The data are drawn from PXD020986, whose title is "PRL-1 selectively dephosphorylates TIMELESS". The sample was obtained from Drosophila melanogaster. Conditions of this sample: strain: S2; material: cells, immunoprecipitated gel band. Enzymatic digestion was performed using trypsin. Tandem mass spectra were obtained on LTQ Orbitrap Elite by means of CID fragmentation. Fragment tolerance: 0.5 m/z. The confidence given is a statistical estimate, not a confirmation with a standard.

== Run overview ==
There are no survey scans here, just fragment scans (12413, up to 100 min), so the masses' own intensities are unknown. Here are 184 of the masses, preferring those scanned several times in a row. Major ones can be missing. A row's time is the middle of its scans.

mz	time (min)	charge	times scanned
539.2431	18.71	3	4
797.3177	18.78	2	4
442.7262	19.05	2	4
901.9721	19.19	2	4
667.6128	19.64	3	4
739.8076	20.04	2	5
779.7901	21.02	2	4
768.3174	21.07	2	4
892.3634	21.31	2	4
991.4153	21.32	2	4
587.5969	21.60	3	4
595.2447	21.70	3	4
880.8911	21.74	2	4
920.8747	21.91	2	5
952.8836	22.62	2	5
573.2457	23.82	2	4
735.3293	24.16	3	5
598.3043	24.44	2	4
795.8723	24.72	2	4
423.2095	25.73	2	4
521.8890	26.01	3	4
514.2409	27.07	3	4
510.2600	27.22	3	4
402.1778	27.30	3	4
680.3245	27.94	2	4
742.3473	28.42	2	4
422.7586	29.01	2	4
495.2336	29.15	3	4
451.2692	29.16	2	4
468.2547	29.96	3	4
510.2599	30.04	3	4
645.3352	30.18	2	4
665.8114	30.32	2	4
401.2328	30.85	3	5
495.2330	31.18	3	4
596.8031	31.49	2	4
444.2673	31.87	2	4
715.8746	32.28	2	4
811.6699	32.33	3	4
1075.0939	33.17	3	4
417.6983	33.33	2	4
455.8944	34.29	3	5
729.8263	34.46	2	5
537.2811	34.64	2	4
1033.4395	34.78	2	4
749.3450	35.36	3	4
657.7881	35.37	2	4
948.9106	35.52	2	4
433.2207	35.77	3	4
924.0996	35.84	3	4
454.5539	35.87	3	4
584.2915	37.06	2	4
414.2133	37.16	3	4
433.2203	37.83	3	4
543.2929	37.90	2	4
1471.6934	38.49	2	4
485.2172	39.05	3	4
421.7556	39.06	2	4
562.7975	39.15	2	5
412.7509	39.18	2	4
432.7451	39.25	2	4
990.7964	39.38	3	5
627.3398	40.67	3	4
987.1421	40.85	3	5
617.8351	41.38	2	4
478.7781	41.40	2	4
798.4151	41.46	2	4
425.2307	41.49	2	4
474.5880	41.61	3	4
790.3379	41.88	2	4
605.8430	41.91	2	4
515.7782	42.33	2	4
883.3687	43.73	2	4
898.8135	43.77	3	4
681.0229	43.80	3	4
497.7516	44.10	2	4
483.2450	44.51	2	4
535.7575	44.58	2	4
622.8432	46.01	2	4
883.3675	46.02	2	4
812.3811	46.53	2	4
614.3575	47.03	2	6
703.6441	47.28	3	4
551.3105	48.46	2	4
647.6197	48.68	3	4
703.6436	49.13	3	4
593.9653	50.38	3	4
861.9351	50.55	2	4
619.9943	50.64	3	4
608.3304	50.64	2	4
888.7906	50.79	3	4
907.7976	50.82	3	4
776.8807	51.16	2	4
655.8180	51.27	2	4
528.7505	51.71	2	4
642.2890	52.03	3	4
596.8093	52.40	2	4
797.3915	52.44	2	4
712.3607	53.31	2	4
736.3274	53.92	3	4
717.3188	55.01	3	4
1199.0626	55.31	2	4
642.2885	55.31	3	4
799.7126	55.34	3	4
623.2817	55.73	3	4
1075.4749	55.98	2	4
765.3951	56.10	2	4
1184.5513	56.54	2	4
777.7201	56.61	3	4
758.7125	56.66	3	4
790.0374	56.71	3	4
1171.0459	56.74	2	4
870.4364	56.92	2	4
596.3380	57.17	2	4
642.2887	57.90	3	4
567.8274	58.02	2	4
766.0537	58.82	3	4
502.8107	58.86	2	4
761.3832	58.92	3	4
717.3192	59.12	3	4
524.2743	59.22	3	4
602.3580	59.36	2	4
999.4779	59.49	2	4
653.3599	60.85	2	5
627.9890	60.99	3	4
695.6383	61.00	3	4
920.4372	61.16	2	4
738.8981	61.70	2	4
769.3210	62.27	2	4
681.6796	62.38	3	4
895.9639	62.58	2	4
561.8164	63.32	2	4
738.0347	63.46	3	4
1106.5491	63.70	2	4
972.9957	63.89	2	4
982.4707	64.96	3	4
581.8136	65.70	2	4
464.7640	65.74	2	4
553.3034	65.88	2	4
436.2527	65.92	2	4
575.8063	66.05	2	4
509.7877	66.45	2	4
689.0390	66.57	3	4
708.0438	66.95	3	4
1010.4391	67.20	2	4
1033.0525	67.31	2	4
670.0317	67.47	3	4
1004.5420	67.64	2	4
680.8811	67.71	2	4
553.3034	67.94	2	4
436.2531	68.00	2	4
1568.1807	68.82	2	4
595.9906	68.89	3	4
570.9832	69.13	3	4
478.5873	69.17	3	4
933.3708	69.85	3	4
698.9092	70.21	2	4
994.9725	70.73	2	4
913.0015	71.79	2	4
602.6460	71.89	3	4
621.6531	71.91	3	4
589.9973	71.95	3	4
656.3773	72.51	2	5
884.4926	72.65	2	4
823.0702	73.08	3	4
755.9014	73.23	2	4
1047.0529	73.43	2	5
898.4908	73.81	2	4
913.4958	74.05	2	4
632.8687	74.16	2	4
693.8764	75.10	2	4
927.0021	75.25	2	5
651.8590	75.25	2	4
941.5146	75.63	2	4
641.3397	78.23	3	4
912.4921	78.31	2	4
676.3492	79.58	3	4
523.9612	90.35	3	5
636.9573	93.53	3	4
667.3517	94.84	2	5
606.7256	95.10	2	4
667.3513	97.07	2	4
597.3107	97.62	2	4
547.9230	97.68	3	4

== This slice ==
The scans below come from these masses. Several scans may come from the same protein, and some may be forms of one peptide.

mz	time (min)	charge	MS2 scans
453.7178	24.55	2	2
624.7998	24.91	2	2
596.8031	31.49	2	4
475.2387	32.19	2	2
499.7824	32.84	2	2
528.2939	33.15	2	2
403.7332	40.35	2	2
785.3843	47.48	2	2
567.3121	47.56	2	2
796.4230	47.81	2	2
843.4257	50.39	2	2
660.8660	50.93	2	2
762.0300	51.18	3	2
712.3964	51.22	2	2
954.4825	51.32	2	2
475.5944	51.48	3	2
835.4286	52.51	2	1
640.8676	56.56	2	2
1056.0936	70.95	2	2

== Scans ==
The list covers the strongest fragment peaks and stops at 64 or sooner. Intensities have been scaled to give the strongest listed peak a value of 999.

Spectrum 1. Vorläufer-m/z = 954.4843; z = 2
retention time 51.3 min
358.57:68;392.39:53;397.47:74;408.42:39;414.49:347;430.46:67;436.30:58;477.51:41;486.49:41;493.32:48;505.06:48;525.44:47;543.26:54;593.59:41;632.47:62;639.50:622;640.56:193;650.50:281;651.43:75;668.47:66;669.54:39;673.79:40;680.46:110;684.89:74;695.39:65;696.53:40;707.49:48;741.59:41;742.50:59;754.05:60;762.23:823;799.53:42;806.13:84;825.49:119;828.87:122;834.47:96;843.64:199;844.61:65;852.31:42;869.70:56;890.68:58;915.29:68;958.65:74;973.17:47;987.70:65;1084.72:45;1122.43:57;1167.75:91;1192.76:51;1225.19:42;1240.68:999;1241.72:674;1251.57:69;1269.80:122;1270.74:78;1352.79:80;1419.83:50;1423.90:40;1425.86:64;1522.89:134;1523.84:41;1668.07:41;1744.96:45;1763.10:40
Explained peaks: y4-NH3 = 397.47 | y4 = 414.49 | y6-NH3 = 525.44 | y7 = 639.50 | y7 M+1 = 640.56 | b8-H2O = 650.50 | b8 = 668.47 | y14²⁺ = 684.89 | y16²⁺ = 762.23 | y9 = 843.64 | y9 M+1 = 844.61 | y19²⁺ = 869.70 | y10 = 958.65 | y13 = 1240.68 | y13 M+1 = 1241.72 | b14 = 1269.80 | b14 M+1 = 1270.74 | b16 = 1423.90 | y15 = 1425.86 | y16 = 1522.89 | y16 M+1 = 1523.84 | b20-NH3 = 1744.96
Interpretation: GLAGSPGQPGQDGFPGAPGLK
Reliability: 0.50
Runners-up: GIAGSPGQPGQDGFPGAPGLK [0.50]

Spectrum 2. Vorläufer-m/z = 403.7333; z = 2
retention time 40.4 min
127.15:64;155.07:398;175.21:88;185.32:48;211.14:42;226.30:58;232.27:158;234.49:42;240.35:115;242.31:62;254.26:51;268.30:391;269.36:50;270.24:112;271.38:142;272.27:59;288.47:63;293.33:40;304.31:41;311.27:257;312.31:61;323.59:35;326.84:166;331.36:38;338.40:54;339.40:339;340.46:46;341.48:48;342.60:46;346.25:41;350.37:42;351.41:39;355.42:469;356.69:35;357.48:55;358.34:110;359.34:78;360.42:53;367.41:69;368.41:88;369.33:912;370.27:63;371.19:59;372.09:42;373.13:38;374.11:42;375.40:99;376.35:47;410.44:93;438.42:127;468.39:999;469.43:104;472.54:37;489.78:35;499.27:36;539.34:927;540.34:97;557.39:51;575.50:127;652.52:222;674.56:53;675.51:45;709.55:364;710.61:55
Explained peaks: a2 = 127.15 | b2 = 155.07 | y1 = 175.21 | y2 = 232.27 | a3 = 240.35 | b3 = 268.30 | y5²⁺ = 270.24 | y6²⁺ = 326.84 | b4 = 339.40 | y7²⁺ = 355.42 | y3 = 369.33 | y3 M+1 = 370.27 | a5 = 410.44 | b5 = 438.42 | y4 = 468.39 | y4 M+1 = 469.43 | y5 = 539.34 | y5 M+1 = 540.34 | b6-H2O = 557.39 | b6 = 575.50 | y6 = 652.52 | y7 = 709.55 | y7 M+1 = 710.61
Interpretation: PGLAVHGR
Reliability: 0.99

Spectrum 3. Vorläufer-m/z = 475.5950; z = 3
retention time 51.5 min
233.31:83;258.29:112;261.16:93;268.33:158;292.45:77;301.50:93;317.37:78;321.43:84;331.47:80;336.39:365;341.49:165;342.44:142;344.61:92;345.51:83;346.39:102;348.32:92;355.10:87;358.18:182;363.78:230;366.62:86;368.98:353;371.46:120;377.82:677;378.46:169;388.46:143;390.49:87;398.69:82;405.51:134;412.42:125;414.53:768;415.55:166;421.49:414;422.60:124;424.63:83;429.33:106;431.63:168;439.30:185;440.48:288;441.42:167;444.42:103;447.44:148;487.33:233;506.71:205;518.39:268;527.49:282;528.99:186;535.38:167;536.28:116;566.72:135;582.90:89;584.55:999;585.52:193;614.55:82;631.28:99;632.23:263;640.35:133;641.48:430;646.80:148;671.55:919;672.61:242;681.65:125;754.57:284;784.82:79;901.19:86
Explained peaks: y3 = 317.37 | b7²⁺ = 321.43 | y7²⁺ = 336.39 | b8-H2O²⁺ = 368.98 | b8²⁺ = 377.82 | y4 = 414.53 | y4 M+1 = 415.55 | b9²⁺ or y9²⁺ = 421.49 | b5 = 487.33 | b11²⁺ = 506.71 | y5 = 527.49 | y6 = 584.55 | y6 M+1 = 585.52 | b7 = 641.48 | y7 = 671.55 | y7 M+1 = 672.61 | b8 = 754.57 | y8 = 784.82
Interpretation: GDKGEPGLSGLPGLK
Reliability: 0.99

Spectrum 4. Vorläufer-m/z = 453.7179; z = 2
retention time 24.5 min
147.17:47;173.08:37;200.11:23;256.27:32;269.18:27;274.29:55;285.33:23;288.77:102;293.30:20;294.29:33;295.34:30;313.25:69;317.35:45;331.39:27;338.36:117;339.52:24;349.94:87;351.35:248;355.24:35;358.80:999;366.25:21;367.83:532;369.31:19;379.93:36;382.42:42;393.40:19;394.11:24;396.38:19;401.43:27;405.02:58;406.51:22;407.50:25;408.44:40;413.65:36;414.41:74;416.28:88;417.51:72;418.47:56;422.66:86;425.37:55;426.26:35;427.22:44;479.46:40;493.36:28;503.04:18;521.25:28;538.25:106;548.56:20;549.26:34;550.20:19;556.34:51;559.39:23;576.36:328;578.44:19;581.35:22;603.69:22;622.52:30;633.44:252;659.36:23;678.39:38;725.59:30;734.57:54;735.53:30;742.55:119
Explained peaks: y1 = 147.17 | b2 = 173.08 | b3-H2O = 256.27 | b3 = 274.29 | y5²⁺ = 288.77 | y2 = 294.29 | b4-H2O = 313.25 | y3 = 351.35 | y7-H2O²⁺ = 358.80 | y7²⁺ = 367.83 | y8-H2O²⁺ = 416.28 | b6-H2O = 538.25 | b6 = 556.34 | y5-NH3 = 559.39 | y5 = 576.36 | y6 = 633.44 | y7 = 734.57 | y7 M+1 = 735.53 | b8-H2O = 742.55
Interpretation: GDTGPQGFK
Reliability: 0.99

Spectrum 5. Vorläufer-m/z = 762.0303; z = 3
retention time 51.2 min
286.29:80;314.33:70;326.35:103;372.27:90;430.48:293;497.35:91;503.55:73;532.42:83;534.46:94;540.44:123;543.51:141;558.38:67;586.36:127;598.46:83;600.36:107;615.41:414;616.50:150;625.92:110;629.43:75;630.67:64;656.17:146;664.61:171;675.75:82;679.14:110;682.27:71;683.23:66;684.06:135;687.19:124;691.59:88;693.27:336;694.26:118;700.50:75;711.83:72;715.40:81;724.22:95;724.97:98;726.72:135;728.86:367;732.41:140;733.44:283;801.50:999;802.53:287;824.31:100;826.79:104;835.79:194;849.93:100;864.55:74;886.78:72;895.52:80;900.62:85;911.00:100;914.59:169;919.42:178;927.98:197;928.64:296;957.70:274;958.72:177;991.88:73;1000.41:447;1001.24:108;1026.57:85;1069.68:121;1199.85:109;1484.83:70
Explained peaks: b3 = 286.29 | y4 = 430.48 | y5-H2O = 540.44 | y10²⁺ = 543.51 | y5 = 558.38 | y6-NH3 = 598.46 | y6 = 615.41 | y6 M+1 = 616.50 | b13²⁺ = 664.61 | b14²⁺ = 693.27 | b7 = 715.40 | b15-H2O²⁺ = 733.44 | y7 = 801.50 | y7 M+1 = 802.53 | b16²⁺ = 835.79 | y16²⁺ = 849.93 | y8 = 900.62 | b18²⁺ = 927.98 | y9 = 957.70 | y9 M+1 = 958.72 | y19²⁺ = 1000.41 | b21²⁺ = 1069.68 | b12 = 1199.85
Interpretation: DGIN[Deamidated]GEKGEQGLQGVWGQPGEK
Reliability: 0.35
Runners-up: DGINGEKGEQ[Deamidated]GLQGVWGQPGEK [0.30]; DGINGEKGEQGLQ[Deamidated]GVWGQPGEK [0.25]

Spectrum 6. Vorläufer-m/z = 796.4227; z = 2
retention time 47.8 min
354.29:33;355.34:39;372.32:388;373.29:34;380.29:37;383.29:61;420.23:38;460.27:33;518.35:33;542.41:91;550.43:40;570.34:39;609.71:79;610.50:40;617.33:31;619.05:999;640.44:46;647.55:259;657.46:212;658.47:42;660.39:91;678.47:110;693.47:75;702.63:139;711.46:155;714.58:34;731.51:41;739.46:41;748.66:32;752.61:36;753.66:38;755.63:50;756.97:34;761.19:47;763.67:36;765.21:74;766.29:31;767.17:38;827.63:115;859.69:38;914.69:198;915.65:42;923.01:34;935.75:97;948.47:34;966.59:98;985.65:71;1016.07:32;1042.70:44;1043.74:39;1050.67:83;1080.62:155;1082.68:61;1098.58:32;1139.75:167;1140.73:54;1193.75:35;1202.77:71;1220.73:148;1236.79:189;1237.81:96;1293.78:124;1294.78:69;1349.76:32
Explained peaks: y4-H2O = 354.29 | y4-NH3 = 355.34 | y4 = 372.32 | y4 M+1 = 373.29 | y6 = 542.41 | b6 = 550.43 | y14²⁺ = 619.05 | y7-NH3 = 640.44 | y15²⁺ = 647.55 | y7 = 657.46 | y7 M+1 = 658.47 | b8-H2O = 660.39 | b8 = 678.47 | y16-H2O²⁺ = 702.63 | y16²⁺ = 711.46 | y8-H2O = 752.61 | y9 = 827.63 | y10 = 914.69 | y10 M+1 = 915.65 | b11 = 935.75 | y11 = 985.65 | y12 = 1042.70 | b12 = 1050.67 | y13 = 1139.75 | y13 M+1 = 1140.73 | b14-H2O = 1202.77 | b14 = 1220.73 | y14 = 1236.79 | y14 M+1 = 1237.81 | y15 = 1293.78 | y15 M+1 = 1294.78
Interpretation: GLQGPPGASGLN[Deamidated]GIPGAK
Reliability: 0.99

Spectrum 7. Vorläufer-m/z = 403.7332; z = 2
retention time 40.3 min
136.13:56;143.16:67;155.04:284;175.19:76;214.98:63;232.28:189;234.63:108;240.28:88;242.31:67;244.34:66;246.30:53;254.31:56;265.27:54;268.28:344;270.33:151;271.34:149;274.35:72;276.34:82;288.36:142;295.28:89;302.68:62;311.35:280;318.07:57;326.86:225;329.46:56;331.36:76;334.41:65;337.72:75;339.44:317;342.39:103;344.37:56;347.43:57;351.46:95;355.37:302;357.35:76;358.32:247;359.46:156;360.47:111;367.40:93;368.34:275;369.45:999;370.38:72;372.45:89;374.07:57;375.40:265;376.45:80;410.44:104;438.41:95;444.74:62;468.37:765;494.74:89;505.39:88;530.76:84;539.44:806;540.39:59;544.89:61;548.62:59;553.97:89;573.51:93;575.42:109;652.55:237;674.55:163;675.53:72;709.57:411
The same precursor as scan 2 and at about the same time. Shared peaks include scan 2's y3, y4, y5, y5²⁺, y6, y6²⁺, y7 and y7²⁺.
Explained peaks: y1 = 175.19 | y2 = 232.28 | a3 = 240.28 | b3 = 268.28 | y5²⁺ = 270.33 | a4 = 311.35 | y6²⁺ = 326.86 | b4 = 339.44 | y7²⁺ = 355.37 | y3 = 369.45 | y3 M+1 = 370.38 | a5 = 410.44 | b5 = 438.41 | y4 = 468.37 | y5 = 539.44 | y5 M+1 = 540.39 | b6 = 575.42 | y6 = 652.55 | y7 = 709.57
Interpretation: PGLAVHGR
Reliability: 0.99

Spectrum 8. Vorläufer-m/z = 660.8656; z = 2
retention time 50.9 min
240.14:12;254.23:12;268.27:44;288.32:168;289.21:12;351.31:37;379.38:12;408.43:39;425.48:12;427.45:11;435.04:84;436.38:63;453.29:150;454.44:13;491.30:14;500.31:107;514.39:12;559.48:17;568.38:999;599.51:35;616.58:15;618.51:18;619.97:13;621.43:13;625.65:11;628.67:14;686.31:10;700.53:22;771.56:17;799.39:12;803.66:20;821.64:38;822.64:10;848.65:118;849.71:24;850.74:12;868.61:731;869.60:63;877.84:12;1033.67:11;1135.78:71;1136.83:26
Explained peaks: y2 = 288.32 | y8²⁺ = 435.04 | b5-NH3 = 436.38 | b5 = 453.29 | b5 M+1 = 454.44 | y4 = 500.31 | y11²⁺ = 568.38 | y5 = 599.51 | b7 = 621.43 | y6 = 700.53 | b9 = 821.64 | b9 M+1 = 822.64 | y8 = 868.61 | y8 M+1 = 869.60 | b11 = 1033.67 | y11 = 1135.78 | y11 M+1 = 1136.83
Interpretation: GQPGLPATVPDIR
Reliability: 0.99

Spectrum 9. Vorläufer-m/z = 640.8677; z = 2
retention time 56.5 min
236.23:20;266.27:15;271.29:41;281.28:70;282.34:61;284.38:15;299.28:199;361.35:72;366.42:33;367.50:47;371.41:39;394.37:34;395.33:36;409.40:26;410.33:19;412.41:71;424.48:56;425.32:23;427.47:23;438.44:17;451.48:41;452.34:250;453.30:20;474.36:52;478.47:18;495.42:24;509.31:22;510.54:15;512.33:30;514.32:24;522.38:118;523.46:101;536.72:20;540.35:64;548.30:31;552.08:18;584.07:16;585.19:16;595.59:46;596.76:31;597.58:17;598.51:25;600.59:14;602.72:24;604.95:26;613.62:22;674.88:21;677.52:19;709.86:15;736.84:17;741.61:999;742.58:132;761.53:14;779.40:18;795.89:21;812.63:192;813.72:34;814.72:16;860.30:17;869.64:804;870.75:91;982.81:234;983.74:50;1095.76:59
Explained peaks: a3 = 271.29 | b3-H2O = 281.28 | b3 = 299.28 | y3 = 361.35 | y7²⁺ = 371.41 | b4-H2O = 394.37 | b4-NH3 = 395.33 | b4 = 412.41 | b5-H2O = 451.48 | b5-NH3 = 452.34 | b5-NH3 M+1 = 453.30 | y4 = 474.36 | b6-H2O = 522.38 | b6 = 540.35 | y7 = 741.61 | y7 M+1 = 742.58 | y8 = 812.63 | y8 M+1 = 813.72 | y9 = 869.64 | y9 M+1 = 870.75 | y10 = 982.81 | y10 M+1 = 983.74 | y11 = 1095.76
Interpretation: QGLIGAPGLIGER
Reliability: 0.99

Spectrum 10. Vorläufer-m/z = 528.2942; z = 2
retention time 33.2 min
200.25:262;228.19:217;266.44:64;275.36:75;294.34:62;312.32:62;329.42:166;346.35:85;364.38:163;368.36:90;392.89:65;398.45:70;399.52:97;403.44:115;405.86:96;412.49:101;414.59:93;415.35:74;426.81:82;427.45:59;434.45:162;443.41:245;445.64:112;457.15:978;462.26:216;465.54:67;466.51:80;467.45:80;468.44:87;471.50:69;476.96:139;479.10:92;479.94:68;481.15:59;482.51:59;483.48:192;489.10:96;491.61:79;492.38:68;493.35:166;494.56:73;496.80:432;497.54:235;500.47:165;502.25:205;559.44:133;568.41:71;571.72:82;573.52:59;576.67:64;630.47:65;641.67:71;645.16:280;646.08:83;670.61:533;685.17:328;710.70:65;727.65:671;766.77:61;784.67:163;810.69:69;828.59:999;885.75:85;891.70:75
Explained peaks: a2 or y2-H2O = 200.25 | b2 = 228.19 | y3 = 275.36 | b3 = 329.42 | y4 = 346.35 | y9²⁺ = 364.38 | b4-H2O = 368.36 | y5-H2O = 427.45 | y5 = 445.64 | b5-H2O = 465.54 | y11²⁺ = 471.50 | b5 = 483.48 | y7 = 573.52 | y8 = 670.61 | y9 = 727.65 | y10 = 828.59 | b11-H2O = 891.70
Interpretation: [Carbamidomethyl]-GLTGPAGVAGAK
Reliability: 0.75

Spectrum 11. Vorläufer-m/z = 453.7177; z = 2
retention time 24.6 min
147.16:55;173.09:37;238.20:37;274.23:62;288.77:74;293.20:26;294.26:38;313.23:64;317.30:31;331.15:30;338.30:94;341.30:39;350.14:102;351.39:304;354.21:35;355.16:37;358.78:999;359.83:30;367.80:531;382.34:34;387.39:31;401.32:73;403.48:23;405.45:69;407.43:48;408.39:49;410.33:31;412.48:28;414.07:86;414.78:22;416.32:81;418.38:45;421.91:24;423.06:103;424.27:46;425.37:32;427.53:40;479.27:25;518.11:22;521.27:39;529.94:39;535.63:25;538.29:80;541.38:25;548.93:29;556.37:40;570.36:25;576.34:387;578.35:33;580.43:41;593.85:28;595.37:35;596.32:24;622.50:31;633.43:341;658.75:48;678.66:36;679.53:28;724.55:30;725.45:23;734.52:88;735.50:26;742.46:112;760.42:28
The same precursor as scan 4 and at about the same time. Recurring here: scan 4's b6, y1, y2, y3, y5, y6, y7 and y7²⁺.
Explained peaks: y1 = 147.16 | b2 = 173.09 | b3 = 274.23 | y2 = 294.26 | b4-H2O = 313.23 | b4 = 331.15 | y3 = 351.39 | y7-H2O²⁺ = 358.78 | y7²⁺ = 367.80 | b5-H2O = 410.33 | y8-H2O²⁺ = 416.32 | y4 = 479.27 | b6-H2O = 538.29 | b6 = 556.37 | y5 = 576.34 | b7-H2O = 595.37 | y6 = 633.43 | y7 = 734.52 | y7 M+1 = 735.50 | b8-H2O = 742.46 | b8 = 760.42
Interpretation: GDTGPQGFK
Reliability: 0.99

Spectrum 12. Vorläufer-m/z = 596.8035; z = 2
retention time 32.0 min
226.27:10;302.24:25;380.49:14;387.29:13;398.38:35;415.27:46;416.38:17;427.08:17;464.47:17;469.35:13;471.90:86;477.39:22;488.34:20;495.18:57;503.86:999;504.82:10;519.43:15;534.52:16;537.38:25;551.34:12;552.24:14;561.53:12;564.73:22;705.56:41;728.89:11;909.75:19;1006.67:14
Explained peaks: y4 = 398.38 | y5-H2O = 477.39 | b5 = 488.34 | y10²⁺ = 503.86 | y7 = 705.56
Interpretation: GEPGM[Oxidation]LPPPGPK
Reliability: 0.99

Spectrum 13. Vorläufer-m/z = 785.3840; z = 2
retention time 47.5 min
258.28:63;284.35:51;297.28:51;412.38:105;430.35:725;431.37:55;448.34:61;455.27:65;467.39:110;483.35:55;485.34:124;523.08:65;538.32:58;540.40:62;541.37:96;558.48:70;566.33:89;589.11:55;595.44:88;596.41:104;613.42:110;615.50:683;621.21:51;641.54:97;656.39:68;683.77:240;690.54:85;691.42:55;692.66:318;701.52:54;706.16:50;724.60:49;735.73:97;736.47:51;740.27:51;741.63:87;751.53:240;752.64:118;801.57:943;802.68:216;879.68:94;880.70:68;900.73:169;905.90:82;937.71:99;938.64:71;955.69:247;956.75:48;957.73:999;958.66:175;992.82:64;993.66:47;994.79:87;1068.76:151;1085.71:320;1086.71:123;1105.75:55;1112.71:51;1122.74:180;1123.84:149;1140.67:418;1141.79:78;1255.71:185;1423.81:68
Explained peaks: y2-H2O = 258.28 | b3-H2O = 297.28 | y4-H2O = 412.38 | y4 = 430.35 | y4 M+1 = 431.37 | b5-H2O = 467.39 | b5 = 485.34 | y5-H2O = 540.40 | y5-NH3 = 541.37 | y5 = 558.48 | b6-H2O = 595.44 | b6-NH3 = 596.41 | b6 = 613.42 | y6 = 615.50 | y13²⁺ = 692.66 | b8-H2O = 751.53 | b8-H2O M+1 = 752.64 | y7 = 801.57 | y7 M+1 = 802.68 | y8 = 900.73 | b9-H2O = 937.71 | b9 = 955.69 | b9 M+1 = 956.75 | y9 = 957.73 | y9 M+1 = 958.66 | y10-NH3 = 1068.76 | y10 = 1085.71 | y10 M+1 = 1086.71 | a11 = 1112.71 | b11-H2O = 1122.74 | b11-H2O M+1 = 1123.84 | b11 = 1140.67 | b11 M+1 = 1141.79 | y12 = 1255.71 | b14 = 1423.81
Interpretation: GEQGLQGVWGQPGEK
Reliability: 0.99

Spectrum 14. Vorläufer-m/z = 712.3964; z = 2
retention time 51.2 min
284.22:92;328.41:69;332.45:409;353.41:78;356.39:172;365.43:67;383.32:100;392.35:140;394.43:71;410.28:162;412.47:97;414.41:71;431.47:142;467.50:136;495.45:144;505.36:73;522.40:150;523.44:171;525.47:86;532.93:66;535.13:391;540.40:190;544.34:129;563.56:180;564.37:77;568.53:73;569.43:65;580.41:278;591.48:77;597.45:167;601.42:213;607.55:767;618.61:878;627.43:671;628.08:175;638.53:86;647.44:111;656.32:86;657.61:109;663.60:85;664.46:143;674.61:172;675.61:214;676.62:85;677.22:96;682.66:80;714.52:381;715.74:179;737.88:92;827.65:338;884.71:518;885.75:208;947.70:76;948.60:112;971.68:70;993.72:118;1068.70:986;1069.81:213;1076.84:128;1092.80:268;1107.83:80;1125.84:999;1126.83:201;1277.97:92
Explained peaks: a4 = 328.41 | y3 = 332.45 | b4 = 356.39 | y4 = 431.47 | b6-H2O = 522.40 | b6-NH3 = 523.44 | y11²⁺ = 535.13 | b6 = 540.40 | y5 = 544.34 | y12²⁺ = 563.56 | b7-NH3 = 580.41 | b7 = 597.45 | y6 = 601.42 | y13-H2O²⁺ = 618.61 | y13²⁺ = 627.43 | y7 = 714.52 | y8 = 827.65 | y9 = 884.71 | y9 M+1 = 885.75 | y10 = 971.68 | b11 = 993.72 | y11 = 1068.70 | y11 M+1 = 1069.81 | b12 = 1092.80 | y12-H2O = 1107.83 | y12 = 1125.84 | y12 M+1 = 1126.83 | b14 = 1277.97
Interpretation: GLQGPSGLP[Oxidation]GLVGQK
Reliability: 0.90

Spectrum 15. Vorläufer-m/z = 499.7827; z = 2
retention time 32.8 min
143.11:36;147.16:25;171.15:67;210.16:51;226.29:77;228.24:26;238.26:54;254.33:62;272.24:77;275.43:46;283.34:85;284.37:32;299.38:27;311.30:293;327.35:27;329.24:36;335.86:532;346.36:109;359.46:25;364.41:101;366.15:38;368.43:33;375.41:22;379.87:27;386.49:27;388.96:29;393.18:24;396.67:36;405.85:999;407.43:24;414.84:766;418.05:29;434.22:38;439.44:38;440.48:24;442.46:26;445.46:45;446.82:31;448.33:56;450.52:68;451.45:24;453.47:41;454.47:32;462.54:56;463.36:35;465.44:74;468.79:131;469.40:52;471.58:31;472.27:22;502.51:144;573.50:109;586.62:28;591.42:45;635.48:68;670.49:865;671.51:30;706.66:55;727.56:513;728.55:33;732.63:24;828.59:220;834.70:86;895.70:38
Explained peaks: y1 = 147.16 | b2 = 171.15 | b3-H2O = 254.33 | b3 = 272.24 | y3 = 275.43 | b4-H2O = 311.30 | y8²⁺ = 335.86 | y4 = 346.36 | y9²⁺ = 364.41 | y10-H2O²⁺ = 405.85 | y10²⁺ = 414.84 | y5 = 445.46 | a6 = 469.40 | y6 = 502.51 | y7 = 573.50 | b8-H2O = 635.48 | y8 = 670.49 | y8 M+1 = 671.51 | y9 = 727.56 | y9 M+1 = 728.55 | y10 = 828.59 | b11-H2O = 834.70
Interpretation: GLTGPAGVAGAK
Reliability: 0.99

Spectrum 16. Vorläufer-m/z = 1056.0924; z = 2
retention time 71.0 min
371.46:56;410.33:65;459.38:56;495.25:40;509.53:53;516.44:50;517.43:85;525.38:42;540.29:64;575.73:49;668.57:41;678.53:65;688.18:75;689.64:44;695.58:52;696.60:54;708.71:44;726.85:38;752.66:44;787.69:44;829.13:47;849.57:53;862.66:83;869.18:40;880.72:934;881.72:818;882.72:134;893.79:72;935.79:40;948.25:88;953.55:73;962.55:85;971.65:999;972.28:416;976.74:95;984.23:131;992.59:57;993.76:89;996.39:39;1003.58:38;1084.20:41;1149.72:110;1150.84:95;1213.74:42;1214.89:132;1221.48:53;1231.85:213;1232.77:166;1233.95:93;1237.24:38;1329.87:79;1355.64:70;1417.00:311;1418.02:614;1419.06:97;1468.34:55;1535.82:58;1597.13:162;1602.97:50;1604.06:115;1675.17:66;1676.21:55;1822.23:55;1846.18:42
Explained peaks: a5 = 410.33 | y5 = 459.38 | b6 = 509.53 | y6 = 516.44 | y13²⁺ = 575.73 | b8-NH3 = 678.53 | b8 = 695.58 | b10 = 849.57 | y10-H2O = 862.66 | y10 = 880.72 | b11 = 962.55 | y11-NH3 = 976.74 | y11 = 993.76 | y13 = 1149.72 | y13 M+1 = 1150.84 | b14-H2O = 1213.74 | b14 = 1231.85 | b14 M+1 = 1232.77 | y16 = 1417.00 | y18 = 1602.97
Interpretation: GLPGLAGEPGLVGLPGPIGPAGSK
Reliability: 0.90

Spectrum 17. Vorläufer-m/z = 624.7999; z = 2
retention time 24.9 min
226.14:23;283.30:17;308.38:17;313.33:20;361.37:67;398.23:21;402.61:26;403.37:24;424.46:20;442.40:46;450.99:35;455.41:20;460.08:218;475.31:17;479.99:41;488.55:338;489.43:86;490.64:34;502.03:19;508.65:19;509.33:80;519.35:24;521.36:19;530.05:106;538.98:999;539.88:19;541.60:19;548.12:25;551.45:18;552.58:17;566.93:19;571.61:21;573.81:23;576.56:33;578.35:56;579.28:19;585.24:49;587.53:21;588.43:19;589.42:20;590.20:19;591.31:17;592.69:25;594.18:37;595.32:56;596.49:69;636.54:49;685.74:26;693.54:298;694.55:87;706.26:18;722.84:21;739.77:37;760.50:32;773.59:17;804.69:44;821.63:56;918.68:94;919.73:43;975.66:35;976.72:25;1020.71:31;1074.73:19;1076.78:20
Against scan 4, the neutral mass is about 342.16 Da heavier. Moved by the same mass, divided by the ion's charge: scan 4's y1 to 489.43 (y4 here), y2 to 636.54 (y5 here), y3 to 693.54 (y6 here), y5 to 918.68 (y8 here), y5²⁺ to 460.08 (y8²⁺ here).
Explained peaks: y3 = 361.37 | y8²⁺ = 460.08 | y9²⁺ = 488.55 | y4 = 489.43 | y10-H2O²⁺ = 530.05 | y10²⁺ = 538.98 | b7-H2O = 595.32 | y5 = 636.54 | y6 = 693.54 | y6 M+1 = 694.55 | b8 = 760.50 | y7 = 821.63 | y8 = 918.68 | y8 M+1 = 919.73 | y9 = 975.66 | y9 M+1 = 976.72 | y10 = 1076.78
Interpretation: GDTGPQGFKGER
Reliability: 0.99

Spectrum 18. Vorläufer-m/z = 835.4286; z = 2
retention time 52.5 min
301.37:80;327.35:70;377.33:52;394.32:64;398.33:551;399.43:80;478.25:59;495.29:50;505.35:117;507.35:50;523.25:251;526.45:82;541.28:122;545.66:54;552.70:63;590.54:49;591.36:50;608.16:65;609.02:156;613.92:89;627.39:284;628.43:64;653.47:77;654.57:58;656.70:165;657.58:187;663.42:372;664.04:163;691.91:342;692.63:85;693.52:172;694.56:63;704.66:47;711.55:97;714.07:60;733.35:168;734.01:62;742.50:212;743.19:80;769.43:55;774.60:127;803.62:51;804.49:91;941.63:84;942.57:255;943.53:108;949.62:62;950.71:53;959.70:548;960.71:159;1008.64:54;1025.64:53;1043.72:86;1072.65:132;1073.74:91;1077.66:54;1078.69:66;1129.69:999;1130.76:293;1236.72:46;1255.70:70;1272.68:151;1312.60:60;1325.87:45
Explained peaks: y3 = 301.37 | b4-H2O = 327.35 | y4 = 398.33 | y4 M+1 = 399.43 | b6-H2O = 523.25 | y6 = 526.45 | b6 = 541.28 | y7 = 627.39 | y7 M+1 = 628.43 | y14²⁺ = 663.42 | y15²⁺ = 691.91 | b8-H2O = 693.52 | b8-H2O M+1 = 694.56 | b8 = 711.55 | y16²⁺ = 742.50 | y8 = 774.60 | y10-H2O = 941.63 | y10-NH3 = 942.57 | y10-NH3 M+1 = 943.53 | y10 = 959.70 | y10 M+1 = 960.71 | b11-H2O = 1025.64 | b11 = 1043.72 | y11 = 1072.65 | y11 M+1 = 1073.74 | y12 = 1129.69 | y12 M+1 = 1130.76 | b14-NH3 = 1255.70 | b14 = 1272.68 | y14 = 1325.87
Interpretation: GETGPVGLQGFTGAPGPK
Reliability: 0.99

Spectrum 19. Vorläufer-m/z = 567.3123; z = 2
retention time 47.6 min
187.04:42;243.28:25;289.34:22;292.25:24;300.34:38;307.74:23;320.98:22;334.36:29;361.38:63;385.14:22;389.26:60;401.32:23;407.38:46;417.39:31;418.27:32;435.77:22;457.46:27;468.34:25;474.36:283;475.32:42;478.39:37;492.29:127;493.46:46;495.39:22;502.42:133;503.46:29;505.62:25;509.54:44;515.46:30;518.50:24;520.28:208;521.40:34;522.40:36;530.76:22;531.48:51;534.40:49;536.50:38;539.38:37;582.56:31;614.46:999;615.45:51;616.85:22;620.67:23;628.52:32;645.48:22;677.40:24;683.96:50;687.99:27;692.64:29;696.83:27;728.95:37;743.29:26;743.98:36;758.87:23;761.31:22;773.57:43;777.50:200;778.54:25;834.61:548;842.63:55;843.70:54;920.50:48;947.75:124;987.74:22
Explained peaks: y2-NH3 = 243.28 | b3 = 300.34 | y3 = 361.38 | y9²⁺ = 474.36 | a5 = 492.29 | b5-H2O = 502.42 | b5-H2O M+1 = 503.46 | b5 = 520.28 | b5 M+1 = 521.40 | y6 = 614.46 | y6 M+1 = 615.45 | b8 = 773.57 | y7 = 777.50 | y7 M+1 = 778.54 | y8 = 834.61 | y9 = 947.75 | b10 = 987.74
Interpretation: GEIGYPGVTIK
Reliability: 0.99

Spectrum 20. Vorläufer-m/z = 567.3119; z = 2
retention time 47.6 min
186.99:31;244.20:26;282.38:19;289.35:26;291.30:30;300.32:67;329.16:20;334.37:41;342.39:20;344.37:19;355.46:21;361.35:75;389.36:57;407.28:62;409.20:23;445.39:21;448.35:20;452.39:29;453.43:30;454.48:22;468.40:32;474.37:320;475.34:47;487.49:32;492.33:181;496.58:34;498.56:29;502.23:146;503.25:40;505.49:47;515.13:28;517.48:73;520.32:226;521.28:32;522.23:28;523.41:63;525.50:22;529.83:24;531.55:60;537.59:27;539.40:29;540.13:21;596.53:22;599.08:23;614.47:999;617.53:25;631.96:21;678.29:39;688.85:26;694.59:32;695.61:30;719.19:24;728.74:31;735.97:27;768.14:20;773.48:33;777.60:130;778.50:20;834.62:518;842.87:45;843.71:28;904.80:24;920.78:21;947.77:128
Same precursor as scan 19 and at about the same time. Shared peaks include scan 19's b5, b8, y3, y6, y7, y8, y9 and y9²⁺.
Explained peaks: b3-H2O = 282.38 | b3 = 300.32 | y3-NH3 = 344.37 | y3 = 361.35 | y9²⁺ = 474.37 | a5 = 492.33 | b5-H2O = 502.23 | b5-H2O M+1 = 503.25 | y5 = 517.48 | b5 = 520.32 | b5 M+1 = 521.28 | y6-H2O = 596.53 | y6 = 614.47 | b6 = 617.53 | b8 = 773.48 | y7 = 777.60 | y7 M+1 = 778.50 | y8 = 834.62 | y9 = 947.77
Interpretation: GEIGYPGVTIK
Reliability: 0.99

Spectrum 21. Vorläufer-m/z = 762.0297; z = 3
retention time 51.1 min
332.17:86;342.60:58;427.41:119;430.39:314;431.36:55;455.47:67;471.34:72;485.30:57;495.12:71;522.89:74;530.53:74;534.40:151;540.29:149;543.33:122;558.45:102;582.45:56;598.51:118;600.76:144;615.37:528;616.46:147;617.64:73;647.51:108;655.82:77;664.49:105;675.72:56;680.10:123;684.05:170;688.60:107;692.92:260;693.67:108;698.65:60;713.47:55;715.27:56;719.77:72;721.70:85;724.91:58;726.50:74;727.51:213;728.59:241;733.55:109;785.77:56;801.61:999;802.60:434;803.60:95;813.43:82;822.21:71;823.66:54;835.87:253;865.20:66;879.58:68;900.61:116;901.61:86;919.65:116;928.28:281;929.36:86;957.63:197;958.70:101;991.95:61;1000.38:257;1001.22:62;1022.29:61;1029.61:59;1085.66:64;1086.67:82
Compared with scan 13, this peptide measures about 714.31 Da heavier. Recurring here: that scan's y4, y5, y6, y7, y8, y9 and y10.
Explained peaks: y4 = 430.39 | y4 M+1 = 431.36 | y5 = 558.45 | y6 = 615.37 | y6 M+1 = 616.46 | b13²⁺ = 664.49 | b15-H2O²⁺ = 733.55 | y7 = 801.61 | y7 M+1 = 802.60 | b16²⁺ = 835.87 | y8 = 900.61 | b18²⁺ = 928.28 | y9 = 957.63 | y9 M+1 = 958.70 | y19²⁺ = 1000.38 | b10 = 1029.61 | y10 = 1085.66 | b11 = 1086.67
Interpretation: DGIN[Deamidated]GEKGEQGLQGVWGQPGEK
Reliability: 0.90

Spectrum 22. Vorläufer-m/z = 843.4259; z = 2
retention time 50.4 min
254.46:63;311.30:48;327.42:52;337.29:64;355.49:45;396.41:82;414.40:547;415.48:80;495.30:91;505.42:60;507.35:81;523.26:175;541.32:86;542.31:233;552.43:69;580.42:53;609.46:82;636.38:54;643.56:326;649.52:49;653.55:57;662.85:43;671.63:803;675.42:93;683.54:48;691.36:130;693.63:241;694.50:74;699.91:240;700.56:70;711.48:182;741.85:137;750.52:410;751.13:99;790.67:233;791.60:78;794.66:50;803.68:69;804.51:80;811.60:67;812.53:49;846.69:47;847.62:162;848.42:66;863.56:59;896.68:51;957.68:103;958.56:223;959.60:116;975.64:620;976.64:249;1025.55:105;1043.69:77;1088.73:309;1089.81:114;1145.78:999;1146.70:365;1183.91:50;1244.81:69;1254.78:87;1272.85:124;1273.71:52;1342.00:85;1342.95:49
Relative to scan 18, the neutral mass is about 15.99 Da heavier. The peaks in common include scan 18's b6, b8, b11 and b14. Shifted by that mass: scan 18's y4 to 414.40, y6 to 542.31, y7 to 643.56, y8 to 790.67, y10 to 975.64.
Explained peaks: b4-H2O = 327.42 | y4-H2O = 396.41 | y4 = 414.40 | y4 M+1 = 415.48 | b6-H2O = 523.26 | b6 = 541.32 | y6 = 542.31 | b7-H2O = 580.42 | y7 = 643.56 | y14²⁺ = 671.63 | a8 = 683.54 | b8-H2O = 693.63 | y15²⁺ = 699.91 | b8 = 711.48 | y16²⁺ = 750.52 | y8 = 790.67 | y8 M+1 = 791.60 | a9 = 811.60 | y9 = 847.62 | y9 M+1 = 848.42 | b10 = 896.68 | y10-H2O = 957.68 | y10-NH3 = 958.56 | y10-NH3 M+1 = 959.60 | y10 = 975.64 | y10 M+1 = 976.64 | b11 = 1043.69 | y11 = 1088.73 | y11 M+1 = 1089.81 | y12 = 1145.78 | y12 M+1 = 1146.70 | b14-H2O = 1254.78 | b14 = 1272.85 | b14 M+1 = 1273.71 | y14 = 1342.00 | y14 M+1 = 1342.95
Interpretation: GETGPVGLQGFTGAP[Oxidation]GPK
Reliability: 0.55
Runners-up: GETGPVGLQGFTGAPGP[Oxidation]K [0.15]

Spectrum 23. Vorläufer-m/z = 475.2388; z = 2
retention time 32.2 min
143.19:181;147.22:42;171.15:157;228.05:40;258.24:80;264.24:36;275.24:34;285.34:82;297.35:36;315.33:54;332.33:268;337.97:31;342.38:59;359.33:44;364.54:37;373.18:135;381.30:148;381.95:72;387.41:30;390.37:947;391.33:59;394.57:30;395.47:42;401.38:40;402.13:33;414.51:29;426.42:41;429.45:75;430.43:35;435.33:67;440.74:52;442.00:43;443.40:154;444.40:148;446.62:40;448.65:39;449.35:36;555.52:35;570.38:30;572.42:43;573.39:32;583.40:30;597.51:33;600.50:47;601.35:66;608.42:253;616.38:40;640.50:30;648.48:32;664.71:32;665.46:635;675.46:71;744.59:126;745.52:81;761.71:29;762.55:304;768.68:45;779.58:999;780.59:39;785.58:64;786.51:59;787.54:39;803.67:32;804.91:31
Explained peaks: a2 = 143.19 | y1 = 147.22 | b2 = 171.15 | y2-NH3 = 258.24 | y2 = 275.24 | b3 = 285.34 | y3-NH3 = 315.33 | y3 = 332.33 | b4 = 342.38 | y7-H2O²⁺ = 381.30 | y7²⁺ = 390.37 | y4-H2O = 443.40 | b6-H2O = 600.50 | b6-NH3 = 601.35 | y5 = 608.42 | y6-NH3 = 648.48 | y6 = 665.46 | b7 = 675.46 | y7 = 779.58 | y7 M+1 = 780.59 | b8-H2O = 785.58
Interpretation: GLNGFEGQK
Reliability: 0.99

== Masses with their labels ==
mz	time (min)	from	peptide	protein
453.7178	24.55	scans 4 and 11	GDTGPQGFK	Col4a1
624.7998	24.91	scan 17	GDTGPQGFKGER	Col4a1
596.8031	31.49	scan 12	GEPGM[Oxidation]LPPPGPK	Col4a1
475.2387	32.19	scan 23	GLNGFEGQK	Col4a1
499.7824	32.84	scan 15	GLTGPAGVAGAK	Col4a1
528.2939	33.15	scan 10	[Carbamidomethyl]-GLTGPAGVAGAK (uncertain)	Col4a1, if the peptide is right
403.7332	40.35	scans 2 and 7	PGLAVHGR	Col4a1
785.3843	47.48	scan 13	GEQGLQGVWGQPGEK	Col4a1
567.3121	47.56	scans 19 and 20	GEIGYPGVTIK	Col4a1
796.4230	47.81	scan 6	GLQGPPGASGLN[Deamidated]GIPGAK	Col4a1
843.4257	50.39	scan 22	GETGPVGLQGFTGAP[Oxidation]GPK (uncertain)	Col4a1, if the peptide is right
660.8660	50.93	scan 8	GQPGLPATVPDIR	Col4a1
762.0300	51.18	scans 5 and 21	DGIN[Deamidated]GEKGEQGLQGVWGQPGEK	Col4a1
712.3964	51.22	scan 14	GLQGPSGLP[Oxidation]GLVGQK	Col4a1
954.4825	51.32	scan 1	GLAGSPGQPGQDGFPGAPGLK (I or L uncertain)	Col4a1
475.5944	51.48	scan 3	GDKGEPGLSGLPGLK	Col4a1
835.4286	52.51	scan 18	GETGPVGLQGFTGAPGPK	Col4a1
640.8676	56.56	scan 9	QGLIGAPGLIGER	Col4a1
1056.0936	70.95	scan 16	GLPGLAGEPGLVGLPGPIGPAGSK	Col4a1

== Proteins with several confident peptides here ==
- Scans 1, 2, 3, 4, 5, 6, 7, 8, 9, 11, 12, 13, 14, 15, 16, 17, 18, 19, 20, 21 and 23: 17 peptides of Collagen alpha-1(IV) chain (Col4a1, P08120). These scans cover residues 1093-1100, 1119-1140, 1174-1206, 1213-1225, 1247-1258, 1262-1279, 1286-1296, 1311-1347, 1351-1392, 1399-1413 and 1456-1467 of its 1779 residues. Scans 10 and 22 may belong here too.